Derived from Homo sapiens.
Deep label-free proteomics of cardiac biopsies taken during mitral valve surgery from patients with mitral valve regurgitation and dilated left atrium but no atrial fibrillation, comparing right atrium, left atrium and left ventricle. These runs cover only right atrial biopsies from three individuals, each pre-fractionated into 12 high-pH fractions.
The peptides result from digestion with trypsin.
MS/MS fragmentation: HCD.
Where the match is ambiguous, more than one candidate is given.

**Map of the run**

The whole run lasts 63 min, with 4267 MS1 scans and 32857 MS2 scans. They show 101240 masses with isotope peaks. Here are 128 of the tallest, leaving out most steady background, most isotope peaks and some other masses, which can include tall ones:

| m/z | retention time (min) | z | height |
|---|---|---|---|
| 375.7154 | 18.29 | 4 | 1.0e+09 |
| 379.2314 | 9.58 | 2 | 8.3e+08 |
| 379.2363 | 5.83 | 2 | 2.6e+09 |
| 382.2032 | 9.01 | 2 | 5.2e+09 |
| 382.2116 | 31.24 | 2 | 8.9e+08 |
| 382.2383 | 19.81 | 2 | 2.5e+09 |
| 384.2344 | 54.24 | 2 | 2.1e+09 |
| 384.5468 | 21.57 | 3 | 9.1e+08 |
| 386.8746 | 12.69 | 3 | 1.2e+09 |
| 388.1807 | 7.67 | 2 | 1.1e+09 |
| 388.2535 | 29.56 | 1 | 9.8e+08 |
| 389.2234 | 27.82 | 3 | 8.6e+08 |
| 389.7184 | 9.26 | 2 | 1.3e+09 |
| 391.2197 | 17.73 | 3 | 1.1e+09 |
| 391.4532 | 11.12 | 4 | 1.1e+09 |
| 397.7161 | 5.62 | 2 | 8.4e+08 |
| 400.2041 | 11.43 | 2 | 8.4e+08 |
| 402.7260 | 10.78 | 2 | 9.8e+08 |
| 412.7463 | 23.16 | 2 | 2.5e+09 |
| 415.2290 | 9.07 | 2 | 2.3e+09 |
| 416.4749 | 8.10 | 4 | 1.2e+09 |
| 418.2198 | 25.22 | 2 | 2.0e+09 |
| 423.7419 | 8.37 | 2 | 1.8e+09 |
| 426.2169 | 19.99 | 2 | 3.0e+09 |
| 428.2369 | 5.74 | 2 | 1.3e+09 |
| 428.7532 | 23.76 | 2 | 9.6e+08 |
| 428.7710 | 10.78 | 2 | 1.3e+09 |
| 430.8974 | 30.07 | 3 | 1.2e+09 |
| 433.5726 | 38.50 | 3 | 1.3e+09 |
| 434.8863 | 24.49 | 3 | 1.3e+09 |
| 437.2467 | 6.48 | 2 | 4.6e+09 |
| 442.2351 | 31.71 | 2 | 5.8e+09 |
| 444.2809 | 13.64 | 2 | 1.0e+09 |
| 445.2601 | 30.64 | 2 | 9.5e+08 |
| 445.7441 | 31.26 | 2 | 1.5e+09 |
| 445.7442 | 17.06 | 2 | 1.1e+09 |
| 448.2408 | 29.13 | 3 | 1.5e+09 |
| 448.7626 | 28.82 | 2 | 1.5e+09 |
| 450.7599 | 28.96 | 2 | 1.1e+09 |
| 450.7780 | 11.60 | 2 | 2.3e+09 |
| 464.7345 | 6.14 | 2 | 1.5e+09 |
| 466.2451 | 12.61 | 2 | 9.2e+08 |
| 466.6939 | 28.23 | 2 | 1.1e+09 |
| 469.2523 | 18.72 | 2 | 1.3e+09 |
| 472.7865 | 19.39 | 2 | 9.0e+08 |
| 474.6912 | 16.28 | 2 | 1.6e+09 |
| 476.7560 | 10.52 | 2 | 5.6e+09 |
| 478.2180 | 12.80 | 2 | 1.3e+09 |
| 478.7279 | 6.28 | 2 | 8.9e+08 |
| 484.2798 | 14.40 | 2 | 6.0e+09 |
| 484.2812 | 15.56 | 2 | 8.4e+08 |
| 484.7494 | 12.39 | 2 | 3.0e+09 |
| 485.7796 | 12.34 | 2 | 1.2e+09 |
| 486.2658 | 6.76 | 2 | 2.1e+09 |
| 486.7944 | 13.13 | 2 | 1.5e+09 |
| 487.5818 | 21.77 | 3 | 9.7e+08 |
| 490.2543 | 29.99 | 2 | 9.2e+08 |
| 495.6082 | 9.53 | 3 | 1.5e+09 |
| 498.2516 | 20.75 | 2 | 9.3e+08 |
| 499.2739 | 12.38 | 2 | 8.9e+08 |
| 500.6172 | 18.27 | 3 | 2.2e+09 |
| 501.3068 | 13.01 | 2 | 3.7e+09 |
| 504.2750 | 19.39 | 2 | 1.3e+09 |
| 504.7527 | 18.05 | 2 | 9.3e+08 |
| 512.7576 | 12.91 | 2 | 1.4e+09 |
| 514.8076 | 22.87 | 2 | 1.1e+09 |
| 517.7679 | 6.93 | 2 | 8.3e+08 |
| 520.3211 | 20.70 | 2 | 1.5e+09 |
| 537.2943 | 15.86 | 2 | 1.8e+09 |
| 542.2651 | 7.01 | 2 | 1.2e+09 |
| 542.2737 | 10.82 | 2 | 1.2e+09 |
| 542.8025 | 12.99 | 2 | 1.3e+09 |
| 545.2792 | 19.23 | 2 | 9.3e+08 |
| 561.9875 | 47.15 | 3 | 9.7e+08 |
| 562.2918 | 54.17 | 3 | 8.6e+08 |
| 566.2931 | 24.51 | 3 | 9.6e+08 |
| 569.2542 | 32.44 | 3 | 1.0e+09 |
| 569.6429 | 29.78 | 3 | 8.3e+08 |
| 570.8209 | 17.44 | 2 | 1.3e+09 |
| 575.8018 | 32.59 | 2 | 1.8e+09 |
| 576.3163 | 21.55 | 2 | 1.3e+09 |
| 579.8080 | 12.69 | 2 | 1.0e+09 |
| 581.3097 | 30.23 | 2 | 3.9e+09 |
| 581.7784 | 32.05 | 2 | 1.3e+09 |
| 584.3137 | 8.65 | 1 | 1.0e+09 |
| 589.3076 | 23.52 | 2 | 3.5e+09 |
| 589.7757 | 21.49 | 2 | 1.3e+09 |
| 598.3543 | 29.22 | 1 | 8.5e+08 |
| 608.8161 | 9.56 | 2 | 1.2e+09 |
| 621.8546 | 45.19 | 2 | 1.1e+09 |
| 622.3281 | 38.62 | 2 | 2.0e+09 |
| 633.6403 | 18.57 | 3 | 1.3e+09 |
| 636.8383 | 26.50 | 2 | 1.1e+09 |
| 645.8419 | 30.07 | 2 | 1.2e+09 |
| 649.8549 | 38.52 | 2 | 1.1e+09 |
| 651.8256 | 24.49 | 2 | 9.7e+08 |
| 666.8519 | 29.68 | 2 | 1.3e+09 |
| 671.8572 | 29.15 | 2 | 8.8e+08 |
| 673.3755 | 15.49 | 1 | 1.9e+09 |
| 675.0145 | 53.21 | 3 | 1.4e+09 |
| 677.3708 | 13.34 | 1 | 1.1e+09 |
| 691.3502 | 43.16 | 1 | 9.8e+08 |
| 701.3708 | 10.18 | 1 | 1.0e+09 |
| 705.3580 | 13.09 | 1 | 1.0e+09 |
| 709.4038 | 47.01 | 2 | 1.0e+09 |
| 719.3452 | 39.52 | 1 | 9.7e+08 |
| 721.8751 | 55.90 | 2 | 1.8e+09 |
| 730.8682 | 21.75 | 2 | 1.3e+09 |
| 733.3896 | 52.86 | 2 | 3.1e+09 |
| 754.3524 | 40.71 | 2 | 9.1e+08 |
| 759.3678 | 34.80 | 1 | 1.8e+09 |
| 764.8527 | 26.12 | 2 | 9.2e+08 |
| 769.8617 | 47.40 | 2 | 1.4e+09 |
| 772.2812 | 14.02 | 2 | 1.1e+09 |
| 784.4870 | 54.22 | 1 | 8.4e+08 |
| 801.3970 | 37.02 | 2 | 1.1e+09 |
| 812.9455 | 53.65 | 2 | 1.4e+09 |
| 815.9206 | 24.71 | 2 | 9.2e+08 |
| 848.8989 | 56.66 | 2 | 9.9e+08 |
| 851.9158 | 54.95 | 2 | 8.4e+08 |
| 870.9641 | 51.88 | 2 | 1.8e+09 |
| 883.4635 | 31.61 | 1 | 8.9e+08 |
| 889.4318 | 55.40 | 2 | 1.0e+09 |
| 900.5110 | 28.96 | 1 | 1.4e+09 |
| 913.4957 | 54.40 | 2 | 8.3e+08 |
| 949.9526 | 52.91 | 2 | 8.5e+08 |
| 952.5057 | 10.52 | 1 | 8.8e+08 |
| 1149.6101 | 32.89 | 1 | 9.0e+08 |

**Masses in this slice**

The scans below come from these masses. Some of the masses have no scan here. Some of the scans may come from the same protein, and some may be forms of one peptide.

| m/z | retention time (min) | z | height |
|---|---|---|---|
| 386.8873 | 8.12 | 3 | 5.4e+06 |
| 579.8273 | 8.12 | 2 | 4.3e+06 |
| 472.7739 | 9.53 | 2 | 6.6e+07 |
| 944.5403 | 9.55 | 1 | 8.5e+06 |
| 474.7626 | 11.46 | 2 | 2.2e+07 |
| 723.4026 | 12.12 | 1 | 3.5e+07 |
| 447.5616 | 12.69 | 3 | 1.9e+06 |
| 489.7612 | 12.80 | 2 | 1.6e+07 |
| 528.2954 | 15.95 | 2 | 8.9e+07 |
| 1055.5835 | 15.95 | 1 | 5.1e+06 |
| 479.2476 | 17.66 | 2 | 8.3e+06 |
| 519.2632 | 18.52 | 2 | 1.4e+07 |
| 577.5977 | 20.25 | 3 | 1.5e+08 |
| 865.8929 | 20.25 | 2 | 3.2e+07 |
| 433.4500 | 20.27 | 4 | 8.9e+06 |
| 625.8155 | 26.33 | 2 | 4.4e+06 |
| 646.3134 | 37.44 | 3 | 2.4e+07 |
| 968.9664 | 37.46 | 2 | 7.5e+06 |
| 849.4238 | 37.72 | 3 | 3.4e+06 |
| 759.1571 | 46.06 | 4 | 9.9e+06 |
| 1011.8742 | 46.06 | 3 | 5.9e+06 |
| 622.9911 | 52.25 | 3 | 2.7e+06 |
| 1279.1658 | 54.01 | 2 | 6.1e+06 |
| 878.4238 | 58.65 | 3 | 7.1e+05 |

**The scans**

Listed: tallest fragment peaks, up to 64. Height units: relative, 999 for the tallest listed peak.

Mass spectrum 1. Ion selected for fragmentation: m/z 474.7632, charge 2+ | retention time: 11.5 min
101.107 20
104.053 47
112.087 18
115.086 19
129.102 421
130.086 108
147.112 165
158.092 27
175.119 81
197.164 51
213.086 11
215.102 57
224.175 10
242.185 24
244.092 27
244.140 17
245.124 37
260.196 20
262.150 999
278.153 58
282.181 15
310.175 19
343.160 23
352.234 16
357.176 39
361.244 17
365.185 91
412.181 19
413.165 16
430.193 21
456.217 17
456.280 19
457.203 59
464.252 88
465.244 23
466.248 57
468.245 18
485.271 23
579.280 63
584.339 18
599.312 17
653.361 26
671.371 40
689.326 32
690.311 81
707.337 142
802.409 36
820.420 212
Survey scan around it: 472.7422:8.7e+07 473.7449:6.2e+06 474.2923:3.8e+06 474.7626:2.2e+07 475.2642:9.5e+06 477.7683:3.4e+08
Marked peaks:
129.10  y1-H2O
820.42  y7
147.11  y1
707.34  y6
130.09  y1-NH3
365.19  y3
464.25  y4
690.31  y6-NH3
579.28  y5
278.15  y2
466.25  precursor-NH3^2+
104.05  immonium M
671.37  b6
357.18  int. LQD
802.41  b7
689.33  y6-H2O
653.36  b6-H2O
242.19  b2
485.27  b4
343.16  int. QDV
430.19  int. QDVS
101.11  a1
584.34  b5
468.25  b4-NH3
352.23  b3-H2O
224.18  b2-H2O
Best match: KLQDVSMK
P(correct): 0.99
Protein: Dystrophin (DMD, P11532)

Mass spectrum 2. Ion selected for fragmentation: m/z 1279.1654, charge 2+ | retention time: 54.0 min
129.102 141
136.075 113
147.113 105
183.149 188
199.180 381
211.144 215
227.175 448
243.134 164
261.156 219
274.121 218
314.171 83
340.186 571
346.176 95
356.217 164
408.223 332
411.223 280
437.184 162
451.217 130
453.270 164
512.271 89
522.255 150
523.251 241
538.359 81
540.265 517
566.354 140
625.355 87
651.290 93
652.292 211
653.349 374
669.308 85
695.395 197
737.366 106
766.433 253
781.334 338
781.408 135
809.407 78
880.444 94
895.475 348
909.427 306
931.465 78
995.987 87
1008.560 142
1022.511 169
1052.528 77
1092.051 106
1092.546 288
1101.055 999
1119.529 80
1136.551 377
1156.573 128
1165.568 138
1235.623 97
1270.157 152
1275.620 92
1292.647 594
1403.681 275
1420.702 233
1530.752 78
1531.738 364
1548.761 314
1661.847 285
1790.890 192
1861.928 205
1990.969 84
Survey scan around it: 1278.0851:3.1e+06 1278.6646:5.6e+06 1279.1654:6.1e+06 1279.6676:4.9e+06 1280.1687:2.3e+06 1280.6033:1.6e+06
Marked peaks:
1101.06  y19^2+
1292.65  y11
340.19  int. LEP
540.27  int. PLEAE
227.18  b2
199.18  a2
1136.55  y9
653.35  int. PLEAEI
1531.74  y13-NH3
895.48  b8
781.33  y6
408.22  y3
1548.76  y13
909.43  y7
1092.55  y19-NH3^2+
1661.85  y14
411.22  int. PLEA
1403.68  y12-NH3
766.43  b7
523.25  y4
1420.70  y12
261.16  y2
211.14  int. PL
652.29  y5
1861.93  y16
695.40  b6
1790.89  y15
183.15  int. PL-CO
1022.51  y8
356.22  b3
453.27  b4
243.13  int. LE
1270.16  precursor-NH3^2+
1008.56  b9
129.10  y1-H2O
566.35  b5
1165.57  y20^2+
1156.57  y20-H2O^2+
1092.05  y19-H2O^2+
147.11  y1
1235.62  y10
1275.62  y11-NH3
995.99  y17^2+
1990.97  y17
314.17  int. LEA
538.36  a5
1119.53  y9-NH3
1530.75  y13-H2O
931.47  y16^2+
1052.53  y18^2+
Best match: LLEPLEAEIQQGVNLKEEDFNK at M+1
P(correct): 0.99
Protein: Dystrophin (DMD, P11532)

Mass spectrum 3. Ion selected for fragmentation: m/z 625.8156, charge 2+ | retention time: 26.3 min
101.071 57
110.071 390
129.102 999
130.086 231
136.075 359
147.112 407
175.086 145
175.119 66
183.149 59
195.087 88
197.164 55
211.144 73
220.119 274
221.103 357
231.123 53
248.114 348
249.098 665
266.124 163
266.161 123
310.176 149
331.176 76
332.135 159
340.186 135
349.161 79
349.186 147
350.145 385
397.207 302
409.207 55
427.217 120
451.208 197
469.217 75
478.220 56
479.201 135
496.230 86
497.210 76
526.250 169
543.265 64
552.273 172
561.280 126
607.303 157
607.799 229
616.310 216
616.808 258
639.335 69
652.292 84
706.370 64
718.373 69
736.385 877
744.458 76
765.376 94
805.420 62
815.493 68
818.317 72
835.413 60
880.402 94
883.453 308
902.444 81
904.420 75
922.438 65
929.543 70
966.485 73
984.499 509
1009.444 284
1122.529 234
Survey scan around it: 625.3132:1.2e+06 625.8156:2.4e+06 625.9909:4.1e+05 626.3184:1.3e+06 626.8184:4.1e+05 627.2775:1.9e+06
Marked peaks:
129.10  y1-H2O
147.11  y1
1009.44  y8
616.81  precursor-H2O^2+
1122.53  y9
130.09  y1-NH3
349.19  y2
880.40  y7
765.38  y6
652.29  y5
902.44  b8
331.18  y2-H2O
Best match: KLEDLSSEW[Oxidation]K
P(correct): 0.90
Protein: Dystrophin (DMD, P11532)
Likely also present: QHTFPLESYK [z=2] - b2 266.12, y2 310.18, y3 397.21, y4 526.25, y5 639.34, y6 736.39, y7 883.45, y8 984.50

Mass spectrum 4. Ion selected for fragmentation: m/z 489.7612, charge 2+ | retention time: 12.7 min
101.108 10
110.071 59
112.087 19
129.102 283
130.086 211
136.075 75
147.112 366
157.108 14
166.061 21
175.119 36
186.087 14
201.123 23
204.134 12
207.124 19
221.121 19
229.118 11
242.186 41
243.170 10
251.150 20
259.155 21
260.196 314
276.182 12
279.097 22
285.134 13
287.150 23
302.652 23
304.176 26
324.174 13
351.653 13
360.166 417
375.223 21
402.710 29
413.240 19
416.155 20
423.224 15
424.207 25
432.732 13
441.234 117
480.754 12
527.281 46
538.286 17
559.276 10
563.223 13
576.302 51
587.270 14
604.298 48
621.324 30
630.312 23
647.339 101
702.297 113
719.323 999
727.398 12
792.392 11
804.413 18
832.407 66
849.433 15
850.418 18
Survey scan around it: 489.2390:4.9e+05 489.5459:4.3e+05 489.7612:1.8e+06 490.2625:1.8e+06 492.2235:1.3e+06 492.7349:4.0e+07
Marked peaks:
719.32  b5
360.17  b5^2+
147.11  y1
260.20  y2
129.10  y1-H2O
130.09  y1-NH3
441.23  b3
702.30  b5-NH3
136.08  immonium Y
832.41  b6
110.07  immonium H
576.30  a4
604.30  b4
242.19  y2-H2O
304.18  b2
424.21  b3-NH3
287.15  b2-NH3
302.65  b4^2+
201.12  int. DI-CO
279.10  int. YD
375.22  y3
416.16  int. HYD
413.24  a3
112.09  immonium R-NH3
804.41  a6
538.29  y4
423.22  b3-H2O
587.27  b4-NH3
285.13  int. FH
563.22  int. FHYD
351.65  b5-NH3^2+
480.75  precursor-H2O^2+
276.18  a2
229.12  int. DI
101.11  immonium K
243.17  y2-NH3
Best match: RFHYDIK
P(correct): 0.99
Protein: Dystrophin (DMD, P11532)

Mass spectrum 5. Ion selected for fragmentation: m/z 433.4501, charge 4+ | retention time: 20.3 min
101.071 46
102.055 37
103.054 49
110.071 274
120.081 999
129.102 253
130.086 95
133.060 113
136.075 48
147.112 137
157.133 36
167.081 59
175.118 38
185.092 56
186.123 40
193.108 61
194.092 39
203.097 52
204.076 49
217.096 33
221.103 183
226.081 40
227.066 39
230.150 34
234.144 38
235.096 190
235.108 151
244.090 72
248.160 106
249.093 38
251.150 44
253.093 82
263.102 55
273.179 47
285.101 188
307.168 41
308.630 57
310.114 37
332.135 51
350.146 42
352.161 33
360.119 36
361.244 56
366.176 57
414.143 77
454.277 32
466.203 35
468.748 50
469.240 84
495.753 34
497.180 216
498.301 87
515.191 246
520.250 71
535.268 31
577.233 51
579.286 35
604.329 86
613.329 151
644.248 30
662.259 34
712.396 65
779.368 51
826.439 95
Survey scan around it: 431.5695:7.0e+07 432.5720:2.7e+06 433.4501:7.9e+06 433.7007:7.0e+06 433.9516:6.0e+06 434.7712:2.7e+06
Marked peaks:
120.08  immonium F
110.07  immonium H
129.10  y1-H2O
515.19  b4
497.18  b4-H2O
285.10  b2
221.10  b2-CH4SO
613.33  y5
235.11  int. FD-CO
147.11  y1
248.16  y2
826.44  y7
130.09  y1-NH3
498.30  y4
469.24  y8-NH3^2+
253.09  int. DH
414.14  b3
244.09  int. DQ
712.40  y6
366.18  int. DHI
361.24  y3
263.10  int. FD
468.75  y8-H2O^2+
101.07  immonium Q
251.15  int. HI
350.15  b3-CH4SO
307.17  y5^2+
249.09  b4-H2O^2+
102.06  immonium E
466.20  int. NVDH
662.26  b5
230.15  y2-H2O
352.16  int. VDH
535.27  y9^2+
644.25  b5-H2O
Best match: HM[Oxidation]ETFDQNVDHITK
P(correct): 0.99
Protein: Dystrophin (DMD, P11532)

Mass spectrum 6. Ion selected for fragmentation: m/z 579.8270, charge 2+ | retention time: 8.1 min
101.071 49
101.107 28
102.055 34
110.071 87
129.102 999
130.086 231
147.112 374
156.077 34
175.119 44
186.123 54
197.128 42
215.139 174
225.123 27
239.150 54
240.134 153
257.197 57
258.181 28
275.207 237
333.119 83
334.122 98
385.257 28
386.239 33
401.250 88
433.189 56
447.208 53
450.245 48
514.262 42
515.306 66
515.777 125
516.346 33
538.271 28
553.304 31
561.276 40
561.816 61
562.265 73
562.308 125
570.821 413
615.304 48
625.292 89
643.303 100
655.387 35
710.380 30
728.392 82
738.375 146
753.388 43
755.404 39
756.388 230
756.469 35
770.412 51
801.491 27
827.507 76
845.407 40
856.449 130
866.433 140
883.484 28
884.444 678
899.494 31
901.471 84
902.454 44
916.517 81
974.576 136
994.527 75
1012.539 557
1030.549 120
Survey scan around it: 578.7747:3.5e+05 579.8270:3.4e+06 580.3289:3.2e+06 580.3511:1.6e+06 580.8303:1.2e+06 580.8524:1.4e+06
Marked peaks:
129.10  y1-H2O
884.44  b7
1012.54  b8
570.82  precursor-H2O^2+
147.11  y1
275.21  y2
130.09  y1-NH3
756.39  b6
215.14  a2
738.38  b6-H2O
866.43  b7-H2O
856.45  a7
643.30  b5
625.29  b5-H2O
401.25  y6^2+
728.39  a6
916.52  y7
994.53  b8-H2O
515.31  y8^2+
257.20  y2-H2O
101.07  immonium Q
450.25  y7-NH3^2+
615.30  a5
514.26  b4
102.06  a1
516.35  y4
386.24  y3-NH3
899.49  y7-NH3
385.26  y3-H2O
258.18  y2-NH3
101.11  immonium K
225.12  b2-H2O
801.49  y6
Best match: EIDRELQKK
P(correct): 0.99
Protein: Dystrophin (DMD, P11532)

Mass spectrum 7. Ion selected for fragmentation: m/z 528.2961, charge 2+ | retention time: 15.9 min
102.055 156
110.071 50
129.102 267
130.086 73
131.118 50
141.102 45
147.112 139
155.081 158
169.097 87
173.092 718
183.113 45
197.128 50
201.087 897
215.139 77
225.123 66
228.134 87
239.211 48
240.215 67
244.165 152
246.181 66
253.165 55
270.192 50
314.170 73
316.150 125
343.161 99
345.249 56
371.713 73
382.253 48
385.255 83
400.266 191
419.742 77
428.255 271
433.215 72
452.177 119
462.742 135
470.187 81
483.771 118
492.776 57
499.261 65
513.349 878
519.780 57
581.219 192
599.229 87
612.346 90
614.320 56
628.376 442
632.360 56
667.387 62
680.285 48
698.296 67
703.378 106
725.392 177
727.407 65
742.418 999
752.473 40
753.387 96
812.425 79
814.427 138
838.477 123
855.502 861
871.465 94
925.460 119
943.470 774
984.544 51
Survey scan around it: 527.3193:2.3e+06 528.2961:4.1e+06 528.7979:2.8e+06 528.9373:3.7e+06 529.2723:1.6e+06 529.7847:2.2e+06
Marked peaks:
742.42  y6
201.09  b2
513.35  y4
855.50  y7
173.09  a2
628.38  y5
428.26  y7^2+
129.10  y1-H2O
400.27  y3
725.39  y6-NH3
102.06  immonium E
244.17  y2
147.11  y1
838.48  y7-NH3
483.77  y8-H2O^2+
343.16  int. LND
228.13  int. LN
812.43  b7
419.74  y7-NH3^2+
314.17  b3
371.71  y6^2+
130.09  y1-NH3
499.26  int. NDIR
519.78  precursor-NH3^2+
492.78  y8^2+
984.54  y8
270.19  int. IR
382.25  y3-H2O
Best match: AELNDIRPK
P(correct): 0.99
Protein: Dystrophin (DMD, P11532)

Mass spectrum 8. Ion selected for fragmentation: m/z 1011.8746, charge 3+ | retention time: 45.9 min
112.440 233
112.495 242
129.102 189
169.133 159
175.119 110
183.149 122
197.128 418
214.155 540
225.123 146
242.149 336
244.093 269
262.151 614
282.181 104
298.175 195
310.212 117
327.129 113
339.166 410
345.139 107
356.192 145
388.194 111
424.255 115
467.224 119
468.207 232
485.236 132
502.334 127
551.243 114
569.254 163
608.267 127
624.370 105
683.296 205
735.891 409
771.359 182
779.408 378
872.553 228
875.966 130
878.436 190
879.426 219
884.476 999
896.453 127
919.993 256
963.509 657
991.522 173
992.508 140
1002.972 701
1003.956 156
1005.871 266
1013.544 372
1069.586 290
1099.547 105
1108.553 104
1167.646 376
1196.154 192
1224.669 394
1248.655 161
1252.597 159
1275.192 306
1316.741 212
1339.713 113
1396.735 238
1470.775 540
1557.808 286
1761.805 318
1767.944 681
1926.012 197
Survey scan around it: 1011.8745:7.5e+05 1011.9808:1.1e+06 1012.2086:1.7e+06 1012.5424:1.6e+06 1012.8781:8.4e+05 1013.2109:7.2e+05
Marked peaks:
884.48  y15^2+
1767.94  y15
963.51  y17^2+
214.16  a2
1470.78  y12
197.13  int. PV
339.17  b3-NH3
735.89  y12^2+
1224.67  y23^2+
779.41  y13^2+
1167.65  y21^2+
242.15  b2
1275.19  y24^2+
1069.59  y19^2+
1557.81  y13
244.09  int. NE
1005.87  precursor-H2O^3+
919.99  y16^2+
1396.74  y26^2+
468.21  b4-NH3
872.55  y7
879.43  b9-NH3
683.30  b7-NH3
1926.01  y17
298.18  int. PIS
1196.15  y22^2+
878.44  b9-H2O
129.10  y1-H2O
991.52  b10-H2O
569.25  b5-NH3
1248.66  b13-H2O
169.13  int. PV-CO
225.12  b2-NH3
356.19  b3
992.51  b10-NH3
485.24  b4
875.97  y15-NH3^2+
896.45  b9
502.33  y4
467.22  b4-H2O
310.21  int. PVL
1339.71  y25^2+
327.13  int. NET-H2O
345.14  int. NET
282.18  int. API
Best match: QLNETGGPVLVSAPISPEEQDKLENKLK
P(correct): 0.99
Protein: Dystrophin (DMD, P11532)

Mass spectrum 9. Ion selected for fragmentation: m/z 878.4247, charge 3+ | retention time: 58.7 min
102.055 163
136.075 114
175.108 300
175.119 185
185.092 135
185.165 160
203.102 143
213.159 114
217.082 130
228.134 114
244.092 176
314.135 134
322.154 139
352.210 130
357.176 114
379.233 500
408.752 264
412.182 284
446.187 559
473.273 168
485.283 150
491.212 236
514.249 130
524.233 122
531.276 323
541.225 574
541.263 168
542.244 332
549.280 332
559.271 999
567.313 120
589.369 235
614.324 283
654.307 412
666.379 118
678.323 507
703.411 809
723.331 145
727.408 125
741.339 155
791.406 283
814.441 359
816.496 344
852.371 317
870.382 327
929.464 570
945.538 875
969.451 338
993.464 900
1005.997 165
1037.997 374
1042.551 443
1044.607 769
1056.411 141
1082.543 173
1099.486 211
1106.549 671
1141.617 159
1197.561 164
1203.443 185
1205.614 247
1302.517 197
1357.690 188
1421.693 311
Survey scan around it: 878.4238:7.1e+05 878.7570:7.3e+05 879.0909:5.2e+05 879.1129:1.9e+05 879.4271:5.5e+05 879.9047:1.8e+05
Marked peaks:
559.27  b5
993.46  y8
1106.55  y9
541.23  int. PGGAEE
929.46  y8-CH4SO
446.19  b4
678.32  y5
1042.55  y9-CH4SO
1038.00  y19^2+
814.44  y7-CH4SO
549.28  y4
542.24  b5-NH3
531.28  a5
1421.69  y12
175.11  a2
412.18  int. PGGAE
614.32  y5-CH4SO
791.41  y6
1205.61  y10
1099.49  b11
1357.69  y12-CH4SO
175.12  y1
541.26  b5-H2O
1006.00  y19-CH4SO^2+
102.06  immonium E
1141.62  y10-CH4SO
485.28  y4-CH4SO
203.10  b2
322.15  y2
185.09  b2-H2O
314.14  b3-H2O
727.41  y6-CH4SO
357.18  int. ENI
Best match: TTENIPGGAEEISEVLDSLENLM[Oxidation]R
P(correct): 0.99
Protein: Dystrophin (DMD, P11532)

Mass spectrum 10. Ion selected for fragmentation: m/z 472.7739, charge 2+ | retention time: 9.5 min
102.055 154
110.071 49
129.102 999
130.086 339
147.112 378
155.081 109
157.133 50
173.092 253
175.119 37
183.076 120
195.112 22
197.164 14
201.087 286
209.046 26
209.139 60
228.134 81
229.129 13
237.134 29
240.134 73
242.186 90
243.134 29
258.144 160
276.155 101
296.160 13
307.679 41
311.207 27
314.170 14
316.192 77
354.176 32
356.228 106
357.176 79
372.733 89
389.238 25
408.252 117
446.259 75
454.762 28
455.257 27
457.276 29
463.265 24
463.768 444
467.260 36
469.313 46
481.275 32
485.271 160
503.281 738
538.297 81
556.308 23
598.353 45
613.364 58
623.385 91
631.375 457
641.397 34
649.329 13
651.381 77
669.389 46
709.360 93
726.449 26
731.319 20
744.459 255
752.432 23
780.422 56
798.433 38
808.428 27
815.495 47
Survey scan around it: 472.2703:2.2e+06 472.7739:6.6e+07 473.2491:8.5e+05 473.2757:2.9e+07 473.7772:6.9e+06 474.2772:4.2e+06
Marked peaks:
129.10  y1-H2O
503.28  y5
631.38  y6
463.77  precursor-H2O^2+
147.11  y1
130.09  y1-NH3
201.09  b2
744.46  y7
173.09  a2
258.14  y2-H2O
485.27  y5-H2O
102.06  a1
183.08  b2-H2O
408.25  y8^2+
356.23  int. LKGG
276.16  y2
242.19  int. LK
372.73  y7^2+
538.30  b6-H2O
228.13  int. GGL
357.18  int. GGLE
651.38  b7-H2O
316.19  y6^2+
446.26  y4
613.36  y6-H2O
780.42  b8-H2O
815.50  y8
669.39  b7
307.68  y6-NH3^2+
798.43  b8
641.40  a7
481.28  b5-H2O
243.13  int. LE
726.45  y7-H2O
389.24  y3
556.31  b6
314.17  b3
296.16  b3-H2O
Best match: EALKGGLEK
P(correct): 0.99
Protein: Dystrophin (DMD, P11532)

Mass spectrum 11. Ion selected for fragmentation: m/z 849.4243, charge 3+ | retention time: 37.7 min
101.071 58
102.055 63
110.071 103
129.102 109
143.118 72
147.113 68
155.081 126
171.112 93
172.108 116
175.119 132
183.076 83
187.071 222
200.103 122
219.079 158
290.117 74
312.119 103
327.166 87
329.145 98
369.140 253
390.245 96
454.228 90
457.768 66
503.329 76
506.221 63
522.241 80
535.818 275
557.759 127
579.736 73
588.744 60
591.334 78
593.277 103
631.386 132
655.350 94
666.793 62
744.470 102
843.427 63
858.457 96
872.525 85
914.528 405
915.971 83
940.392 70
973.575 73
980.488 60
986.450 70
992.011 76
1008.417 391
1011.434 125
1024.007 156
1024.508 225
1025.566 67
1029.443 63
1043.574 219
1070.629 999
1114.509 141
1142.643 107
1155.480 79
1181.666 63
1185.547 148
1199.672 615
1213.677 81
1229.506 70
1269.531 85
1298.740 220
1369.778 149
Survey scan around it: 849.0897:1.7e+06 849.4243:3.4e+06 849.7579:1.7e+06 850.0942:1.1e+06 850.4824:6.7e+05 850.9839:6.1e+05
Marked peaks:
1070.63  y9
1199.67  y10
535.82  y9^2+
369.14  b4-NH3
1024.51  y19^2+ M+1
187.07  int. EG
1298.74  y11
219.08  int. AM[Oxidation]
1024.01  y19^2+
1369.78  y12
175.12  y1
631.39  y5
1011.43  b11-H2O
200.10  b2
172.11  a2
312.12  b3-NH3
744.47  y6
329.15  b3
858.46  y16^2+
390.25  y3
171.11  int. GL
327.17  int. PTQ
872.53  y7
915.97  y17^2+
183.08  b2-NH3
591.33  y10-H2O^2+
503.33  y4
992.01  y19-CH4SO^2+
290.12  int. AAM[Oxidation]
973.58  y8
143.12  int. GL-CO
1229.51  b13-H2O
940.39  b10-H2O
1181.67  y10-H2O
102.06  immonium E
1029.44  b11
980.49  y18^2+
101.07  a1
Best match: QAEGLSEDGAAM[Oxidation]AVEPTQIQLSKR at M+1
P(correct): 0.99
Protein: Dystrophin (DMD, P11532)

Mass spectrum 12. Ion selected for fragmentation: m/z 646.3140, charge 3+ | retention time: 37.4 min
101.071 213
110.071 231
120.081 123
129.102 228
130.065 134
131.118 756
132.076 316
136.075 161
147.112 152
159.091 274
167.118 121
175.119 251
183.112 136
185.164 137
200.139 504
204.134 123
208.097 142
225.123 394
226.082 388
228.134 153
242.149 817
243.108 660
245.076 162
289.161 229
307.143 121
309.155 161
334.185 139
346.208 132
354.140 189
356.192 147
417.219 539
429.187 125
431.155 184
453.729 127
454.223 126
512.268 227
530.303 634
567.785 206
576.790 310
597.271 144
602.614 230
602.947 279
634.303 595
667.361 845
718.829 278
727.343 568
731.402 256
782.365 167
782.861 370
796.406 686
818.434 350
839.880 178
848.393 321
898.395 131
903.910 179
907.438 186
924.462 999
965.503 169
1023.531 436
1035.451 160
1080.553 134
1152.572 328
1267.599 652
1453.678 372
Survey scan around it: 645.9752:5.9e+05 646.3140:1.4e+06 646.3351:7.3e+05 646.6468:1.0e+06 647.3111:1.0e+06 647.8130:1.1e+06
Marked peaks:
924.46  y7
667.36  y5
242.15  b2
796.41  y6
243.11  int. QN
1267.60  y10
530.30  y4
634.30  y10^2+
727.34  y11^2+
417.22  y3
200.14  int. VQ-CO
1023.53  y8
225.12  b2-NH3
1453.68  y11
782.86  y12-NH3^2+
1152.57  y9
848.39  y13^2+
576.79  y9^2+
718.83  y11-NH3^2+
159.09  immonium W
175.12  y1
110.07  immonium H
289.16  y2
512.27  y8^2+
101.07  immonium Q
567.79  y9-H2O^2+
907.44  y7-NH3
431.16  int. WDE
903.91  y14-NH3^2+
839.88  y13-NH3^2+
782.37  y12-H2O^2+
245.08  int. DE
228.13  int. VQ
356.19  b3
334.19  y5^2+
453.73  y7-H2O^2+
454.22  y7-NH3^2+
429.19  int. NQW
Best match: IQNQWDEVQEHLQNR
P(correct): 0.99
Protein: Dystrophin (DMD, P11532)

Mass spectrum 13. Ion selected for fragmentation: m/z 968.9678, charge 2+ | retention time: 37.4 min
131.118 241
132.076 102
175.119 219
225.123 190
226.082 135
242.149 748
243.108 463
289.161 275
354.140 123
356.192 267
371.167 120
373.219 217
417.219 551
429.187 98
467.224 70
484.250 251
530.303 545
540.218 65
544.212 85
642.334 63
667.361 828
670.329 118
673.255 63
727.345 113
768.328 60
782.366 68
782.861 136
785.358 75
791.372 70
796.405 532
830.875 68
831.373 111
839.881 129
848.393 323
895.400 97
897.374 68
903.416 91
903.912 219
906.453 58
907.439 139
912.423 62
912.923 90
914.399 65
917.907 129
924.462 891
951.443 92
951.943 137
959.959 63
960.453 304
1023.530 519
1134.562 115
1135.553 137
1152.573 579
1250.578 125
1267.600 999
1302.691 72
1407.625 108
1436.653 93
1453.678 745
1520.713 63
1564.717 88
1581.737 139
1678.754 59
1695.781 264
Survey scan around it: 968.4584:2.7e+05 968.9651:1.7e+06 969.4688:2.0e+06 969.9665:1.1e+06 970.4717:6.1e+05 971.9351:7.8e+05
Same neutral mass as scan 12, in a different charge state and at about the same time. Recurring here: scan 12's y6, y7, y8, y9, y10, y11, y11^2+ and y13^2+.
Marked peaks:
1267.60  y10
924.46  y7
667.36  y5
242.15  b2
1453.68  y11
1152.57  y9
417.22  y3
530.30  y4
796.41  y6
1023.53  y8
243.11  int. QN
848.39  y13^2+
960.45  precursor-NH3^2+
289.16  y2
356.19  b3
1695.78  y13
484.25  b4
175.12  y1
903.91  y14-NH3^2+
225.12  b2-NH3
907.44  y7-NH3
1581.74  y12
1135.55  y9-NH3
782.86  y12-NH3^2+
839.88  y13-NH3^2+
1250.58  y10-NH3
371.17  int. QNQ
670.33  b5
1134.56  y9-H2O
727.35  y11^2+
1407.63  b11
429.19  int. NQW
1436.65  y11-NH3
903.42  y14-H2O^2+
912.92  y14^2+ M+1
1564.72  y12-NH3
544.21  int. NQWD
785.36  b6
467.22  b4-NH3
791.37  y12^2+
897.37  b7-NH3
782.37  y12-H2O^2+
914.40  b7
642.33  a5
959.96  precursor-H2O^2+
1520.71  b12
912.42  y14^2+
768.33  b6-NH3
1678.75  y13-NH3
906.45  y7-H2O
Best match: IQNQWDEVQEHLQNR
P(correct): 0.99
Protein: Dystrophin (DMD, P11532)

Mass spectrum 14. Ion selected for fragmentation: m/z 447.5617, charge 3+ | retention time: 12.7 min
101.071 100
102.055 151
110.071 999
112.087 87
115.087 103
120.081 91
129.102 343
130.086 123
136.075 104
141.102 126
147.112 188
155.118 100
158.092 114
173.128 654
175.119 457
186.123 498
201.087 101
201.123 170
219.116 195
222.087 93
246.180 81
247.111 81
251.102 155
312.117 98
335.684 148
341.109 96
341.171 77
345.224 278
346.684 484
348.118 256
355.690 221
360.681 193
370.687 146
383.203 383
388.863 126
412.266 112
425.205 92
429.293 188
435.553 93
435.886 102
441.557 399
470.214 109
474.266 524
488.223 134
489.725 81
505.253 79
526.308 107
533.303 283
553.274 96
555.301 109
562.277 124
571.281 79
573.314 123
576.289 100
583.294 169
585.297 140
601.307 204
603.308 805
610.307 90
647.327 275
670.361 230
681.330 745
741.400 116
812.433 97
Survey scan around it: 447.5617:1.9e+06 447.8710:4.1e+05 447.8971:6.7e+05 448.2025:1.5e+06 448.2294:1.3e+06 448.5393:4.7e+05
Marked peaks:
110.07  immonium H
603.31  y5
474.27  y4
175.12  y1
441.56  precursor-H2O^3+
345.22  y3
601.31  b4
360.68  b5-H2O^2+
583.29  b4-H2O
102.06  immonium E
370.69  y6^2+
585.30  y5-H2O
488.22  b3
573.31  a4
158.09  y1-NH3
470.21  b3-H2O
425.21  b6-H2O^2+
112.09  immonium R-NH3
489.73  b7-H2O^2+
341.17  b2-H2O
Best match: W[Oxidation]RELHEEAVR
P(correct): 0.70
Also possible: other [0.30]
Protein: Dystrophin (DMD, P11532), if the peptide is right

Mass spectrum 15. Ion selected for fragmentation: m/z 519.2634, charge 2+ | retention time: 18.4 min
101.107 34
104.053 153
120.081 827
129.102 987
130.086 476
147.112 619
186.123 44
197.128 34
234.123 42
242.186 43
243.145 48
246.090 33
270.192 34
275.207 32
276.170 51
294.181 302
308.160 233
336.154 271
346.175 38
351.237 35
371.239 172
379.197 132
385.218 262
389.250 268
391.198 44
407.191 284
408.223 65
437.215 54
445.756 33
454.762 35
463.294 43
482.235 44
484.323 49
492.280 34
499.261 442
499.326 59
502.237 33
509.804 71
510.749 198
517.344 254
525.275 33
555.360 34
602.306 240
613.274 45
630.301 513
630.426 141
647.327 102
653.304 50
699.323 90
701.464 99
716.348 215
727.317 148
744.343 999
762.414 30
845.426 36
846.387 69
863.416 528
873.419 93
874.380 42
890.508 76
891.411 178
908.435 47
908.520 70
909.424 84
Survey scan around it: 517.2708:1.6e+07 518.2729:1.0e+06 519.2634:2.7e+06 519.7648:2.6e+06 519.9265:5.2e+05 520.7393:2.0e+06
Marked peaks:
744.34  b6
129.10  y1-H2O
120.08  immonium F
147.11  y1
863.42  a7
630.30  b5
130.09  y1-NH3
499.26  b4
294.18  y2
385.22  b3
602.31  a5
716.35  a6
510.75  precursor-NH3^2+
891.41  b7
104.05  immonium M
727.32  b6-NH3
408.22  y3
276.17  y2-H2O
653.30  y5
613.27  b5-NH3
482.24  b4-NH3
391.20  y3-NH3
874.38  b7-NH3
101.11  immonium K
270.19  b2
246.09  int. NM
Best match: RLDNMNFK
P(correct): 0.99
Protein: Dystrophin (DMD, P11532)

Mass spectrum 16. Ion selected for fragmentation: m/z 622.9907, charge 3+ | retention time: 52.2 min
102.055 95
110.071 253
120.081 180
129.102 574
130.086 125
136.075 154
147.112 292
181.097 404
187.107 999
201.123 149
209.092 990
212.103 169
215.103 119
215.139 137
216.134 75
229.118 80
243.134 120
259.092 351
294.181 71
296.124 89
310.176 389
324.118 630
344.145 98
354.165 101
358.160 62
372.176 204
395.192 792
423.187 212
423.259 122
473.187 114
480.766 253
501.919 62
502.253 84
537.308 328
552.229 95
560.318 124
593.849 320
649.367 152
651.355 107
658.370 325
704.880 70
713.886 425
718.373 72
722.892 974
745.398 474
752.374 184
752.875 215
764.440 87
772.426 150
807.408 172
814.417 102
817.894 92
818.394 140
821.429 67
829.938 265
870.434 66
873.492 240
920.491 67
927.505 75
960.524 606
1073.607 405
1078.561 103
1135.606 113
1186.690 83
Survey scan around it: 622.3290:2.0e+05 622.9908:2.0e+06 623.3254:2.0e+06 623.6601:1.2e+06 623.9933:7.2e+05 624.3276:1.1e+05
Marked peaks:
187.11  int. DV-CO
209.09  b2
722.89  y12^2+
395.19  a4
324.12  b3
960.52  y8
129.10  y1-H2O
745.40  y6
713.89  y12-H2O^2+
1073.61  y9
181.10  a2
310.18  y2
259.09  int. EE
537.31  y9^2+
658.37  y11^2+
593.85  y10^2+
147.11  y1
829.94  y14^2+
110.07  immonium H
480.77  y8^2+
873.49  y7
423.19  b4
372.18  int. EEI
136.08  immonium Y
649.37  y11-H2O^2+
772.43  y13^2+
201.12  int. LS
215.14  int. EI-CO
130.09  y1-NH3
560.32  y4
423.26  y3
243.13  int. EI
215.10  int. DV
473.19  int. DVEE
354.17  int. EEI-H2O
344.15  int. DVE
102.06  immonium E
552.23  b5
296.12  a3
1186.69  y10
229.12  int. VE
216.13  int. SK
821.43  y14-NH3^2+
358.16  int. VEE
Best match: [Gln->pyro-Glu]-QPDVEEILSKGQHLYK
P(correct): 0.99
Protein: Dystrophin (DMD, P11532)

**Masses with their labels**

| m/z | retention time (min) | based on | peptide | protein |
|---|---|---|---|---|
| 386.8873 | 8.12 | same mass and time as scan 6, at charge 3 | EIDRELQKK | DMD |
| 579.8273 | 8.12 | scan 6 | EIDRELQKK | DMD |
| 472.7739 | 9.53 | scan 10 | EALKGGLEK | DMD |
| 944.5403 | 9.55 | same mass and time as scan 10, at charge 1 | EALKGGLEK | DMD |
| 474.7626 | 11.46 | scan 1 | KLQDVSMK | DMD |
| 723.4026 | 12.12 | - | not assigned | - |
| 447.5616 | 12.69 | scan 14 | W[Oxidation]RELHEEAVR (uncertain) | DMD, if the peptide is right |
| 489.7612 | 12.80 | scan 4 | RFHYDIK | DMD |
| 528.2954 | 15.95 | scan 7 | AELNDIRPK | DMD |
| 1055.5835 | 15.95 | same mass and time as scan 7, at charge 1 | AELNDIRPK | DMD |
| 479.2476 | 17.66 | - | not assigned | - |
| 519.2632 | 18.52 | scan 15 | RLDNMNFK | DMD |
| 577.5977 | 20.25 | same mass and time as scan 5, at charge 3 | HM[Oxidation]ETFDQNVDHITK | DMD |
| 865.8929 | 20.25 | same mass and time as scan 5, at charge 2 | HM[Oxidation]ETFDQNVDHITK | DMD |
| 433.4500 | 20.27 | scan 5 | HM[Oxidation]ETFDQNVDHITK | DMD |
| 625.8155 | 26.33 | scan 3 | KLEDLSSEW[Oxidation]K | DMD |
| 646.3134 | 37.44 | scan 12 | IQNQWDEVQEHLQNR | DMD |
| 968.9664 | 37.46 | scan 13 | IQNQWDEVQEHLQNR | DMD |
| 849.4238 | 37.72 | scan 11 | QAEGLSEDGAAM[Oxidation]AVEPTQIQLSKR at M+1 | DMD |
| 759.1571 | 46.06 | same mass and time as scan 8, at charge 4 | QLNETGGPVLVSAPISPEEQDKLENKLK | DMD |
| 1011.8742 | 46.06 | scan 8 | QLNETGGPVLVSAPISPEEQDKLENKLK | DMD |
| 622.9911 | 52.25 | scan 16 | [Gln->pyro-Glu]-QPDVEEILSKGQHLYK | DMD |
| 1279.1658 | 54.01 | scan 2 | LLEPLEAEIQQGVNLKEEDFNK at M+1 | DMD |
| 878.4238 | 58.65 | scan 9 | TTENIPGGAEEISEVLDSLENLM[Oxidation]R | DMD |

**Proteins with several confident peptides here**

- Scans 1, 2, 3, 4, 5, 6, 7, 8, 9, 10, 11, 12, 13, 15 and 16: 14 peptides of Dystrophin (DMD, P11532). These scans cover residues 1150-1158, 1291-1314, 1450-1457, 1680-1693, 1722-1730, 1793-1814, 1914-1922, 1932-1955, 2108-2114, 2269-2296, 2376-2391, 2402-2411, 2557-2571 and 2778-2785 of its 3685 residues. Scan 14 may belong here too.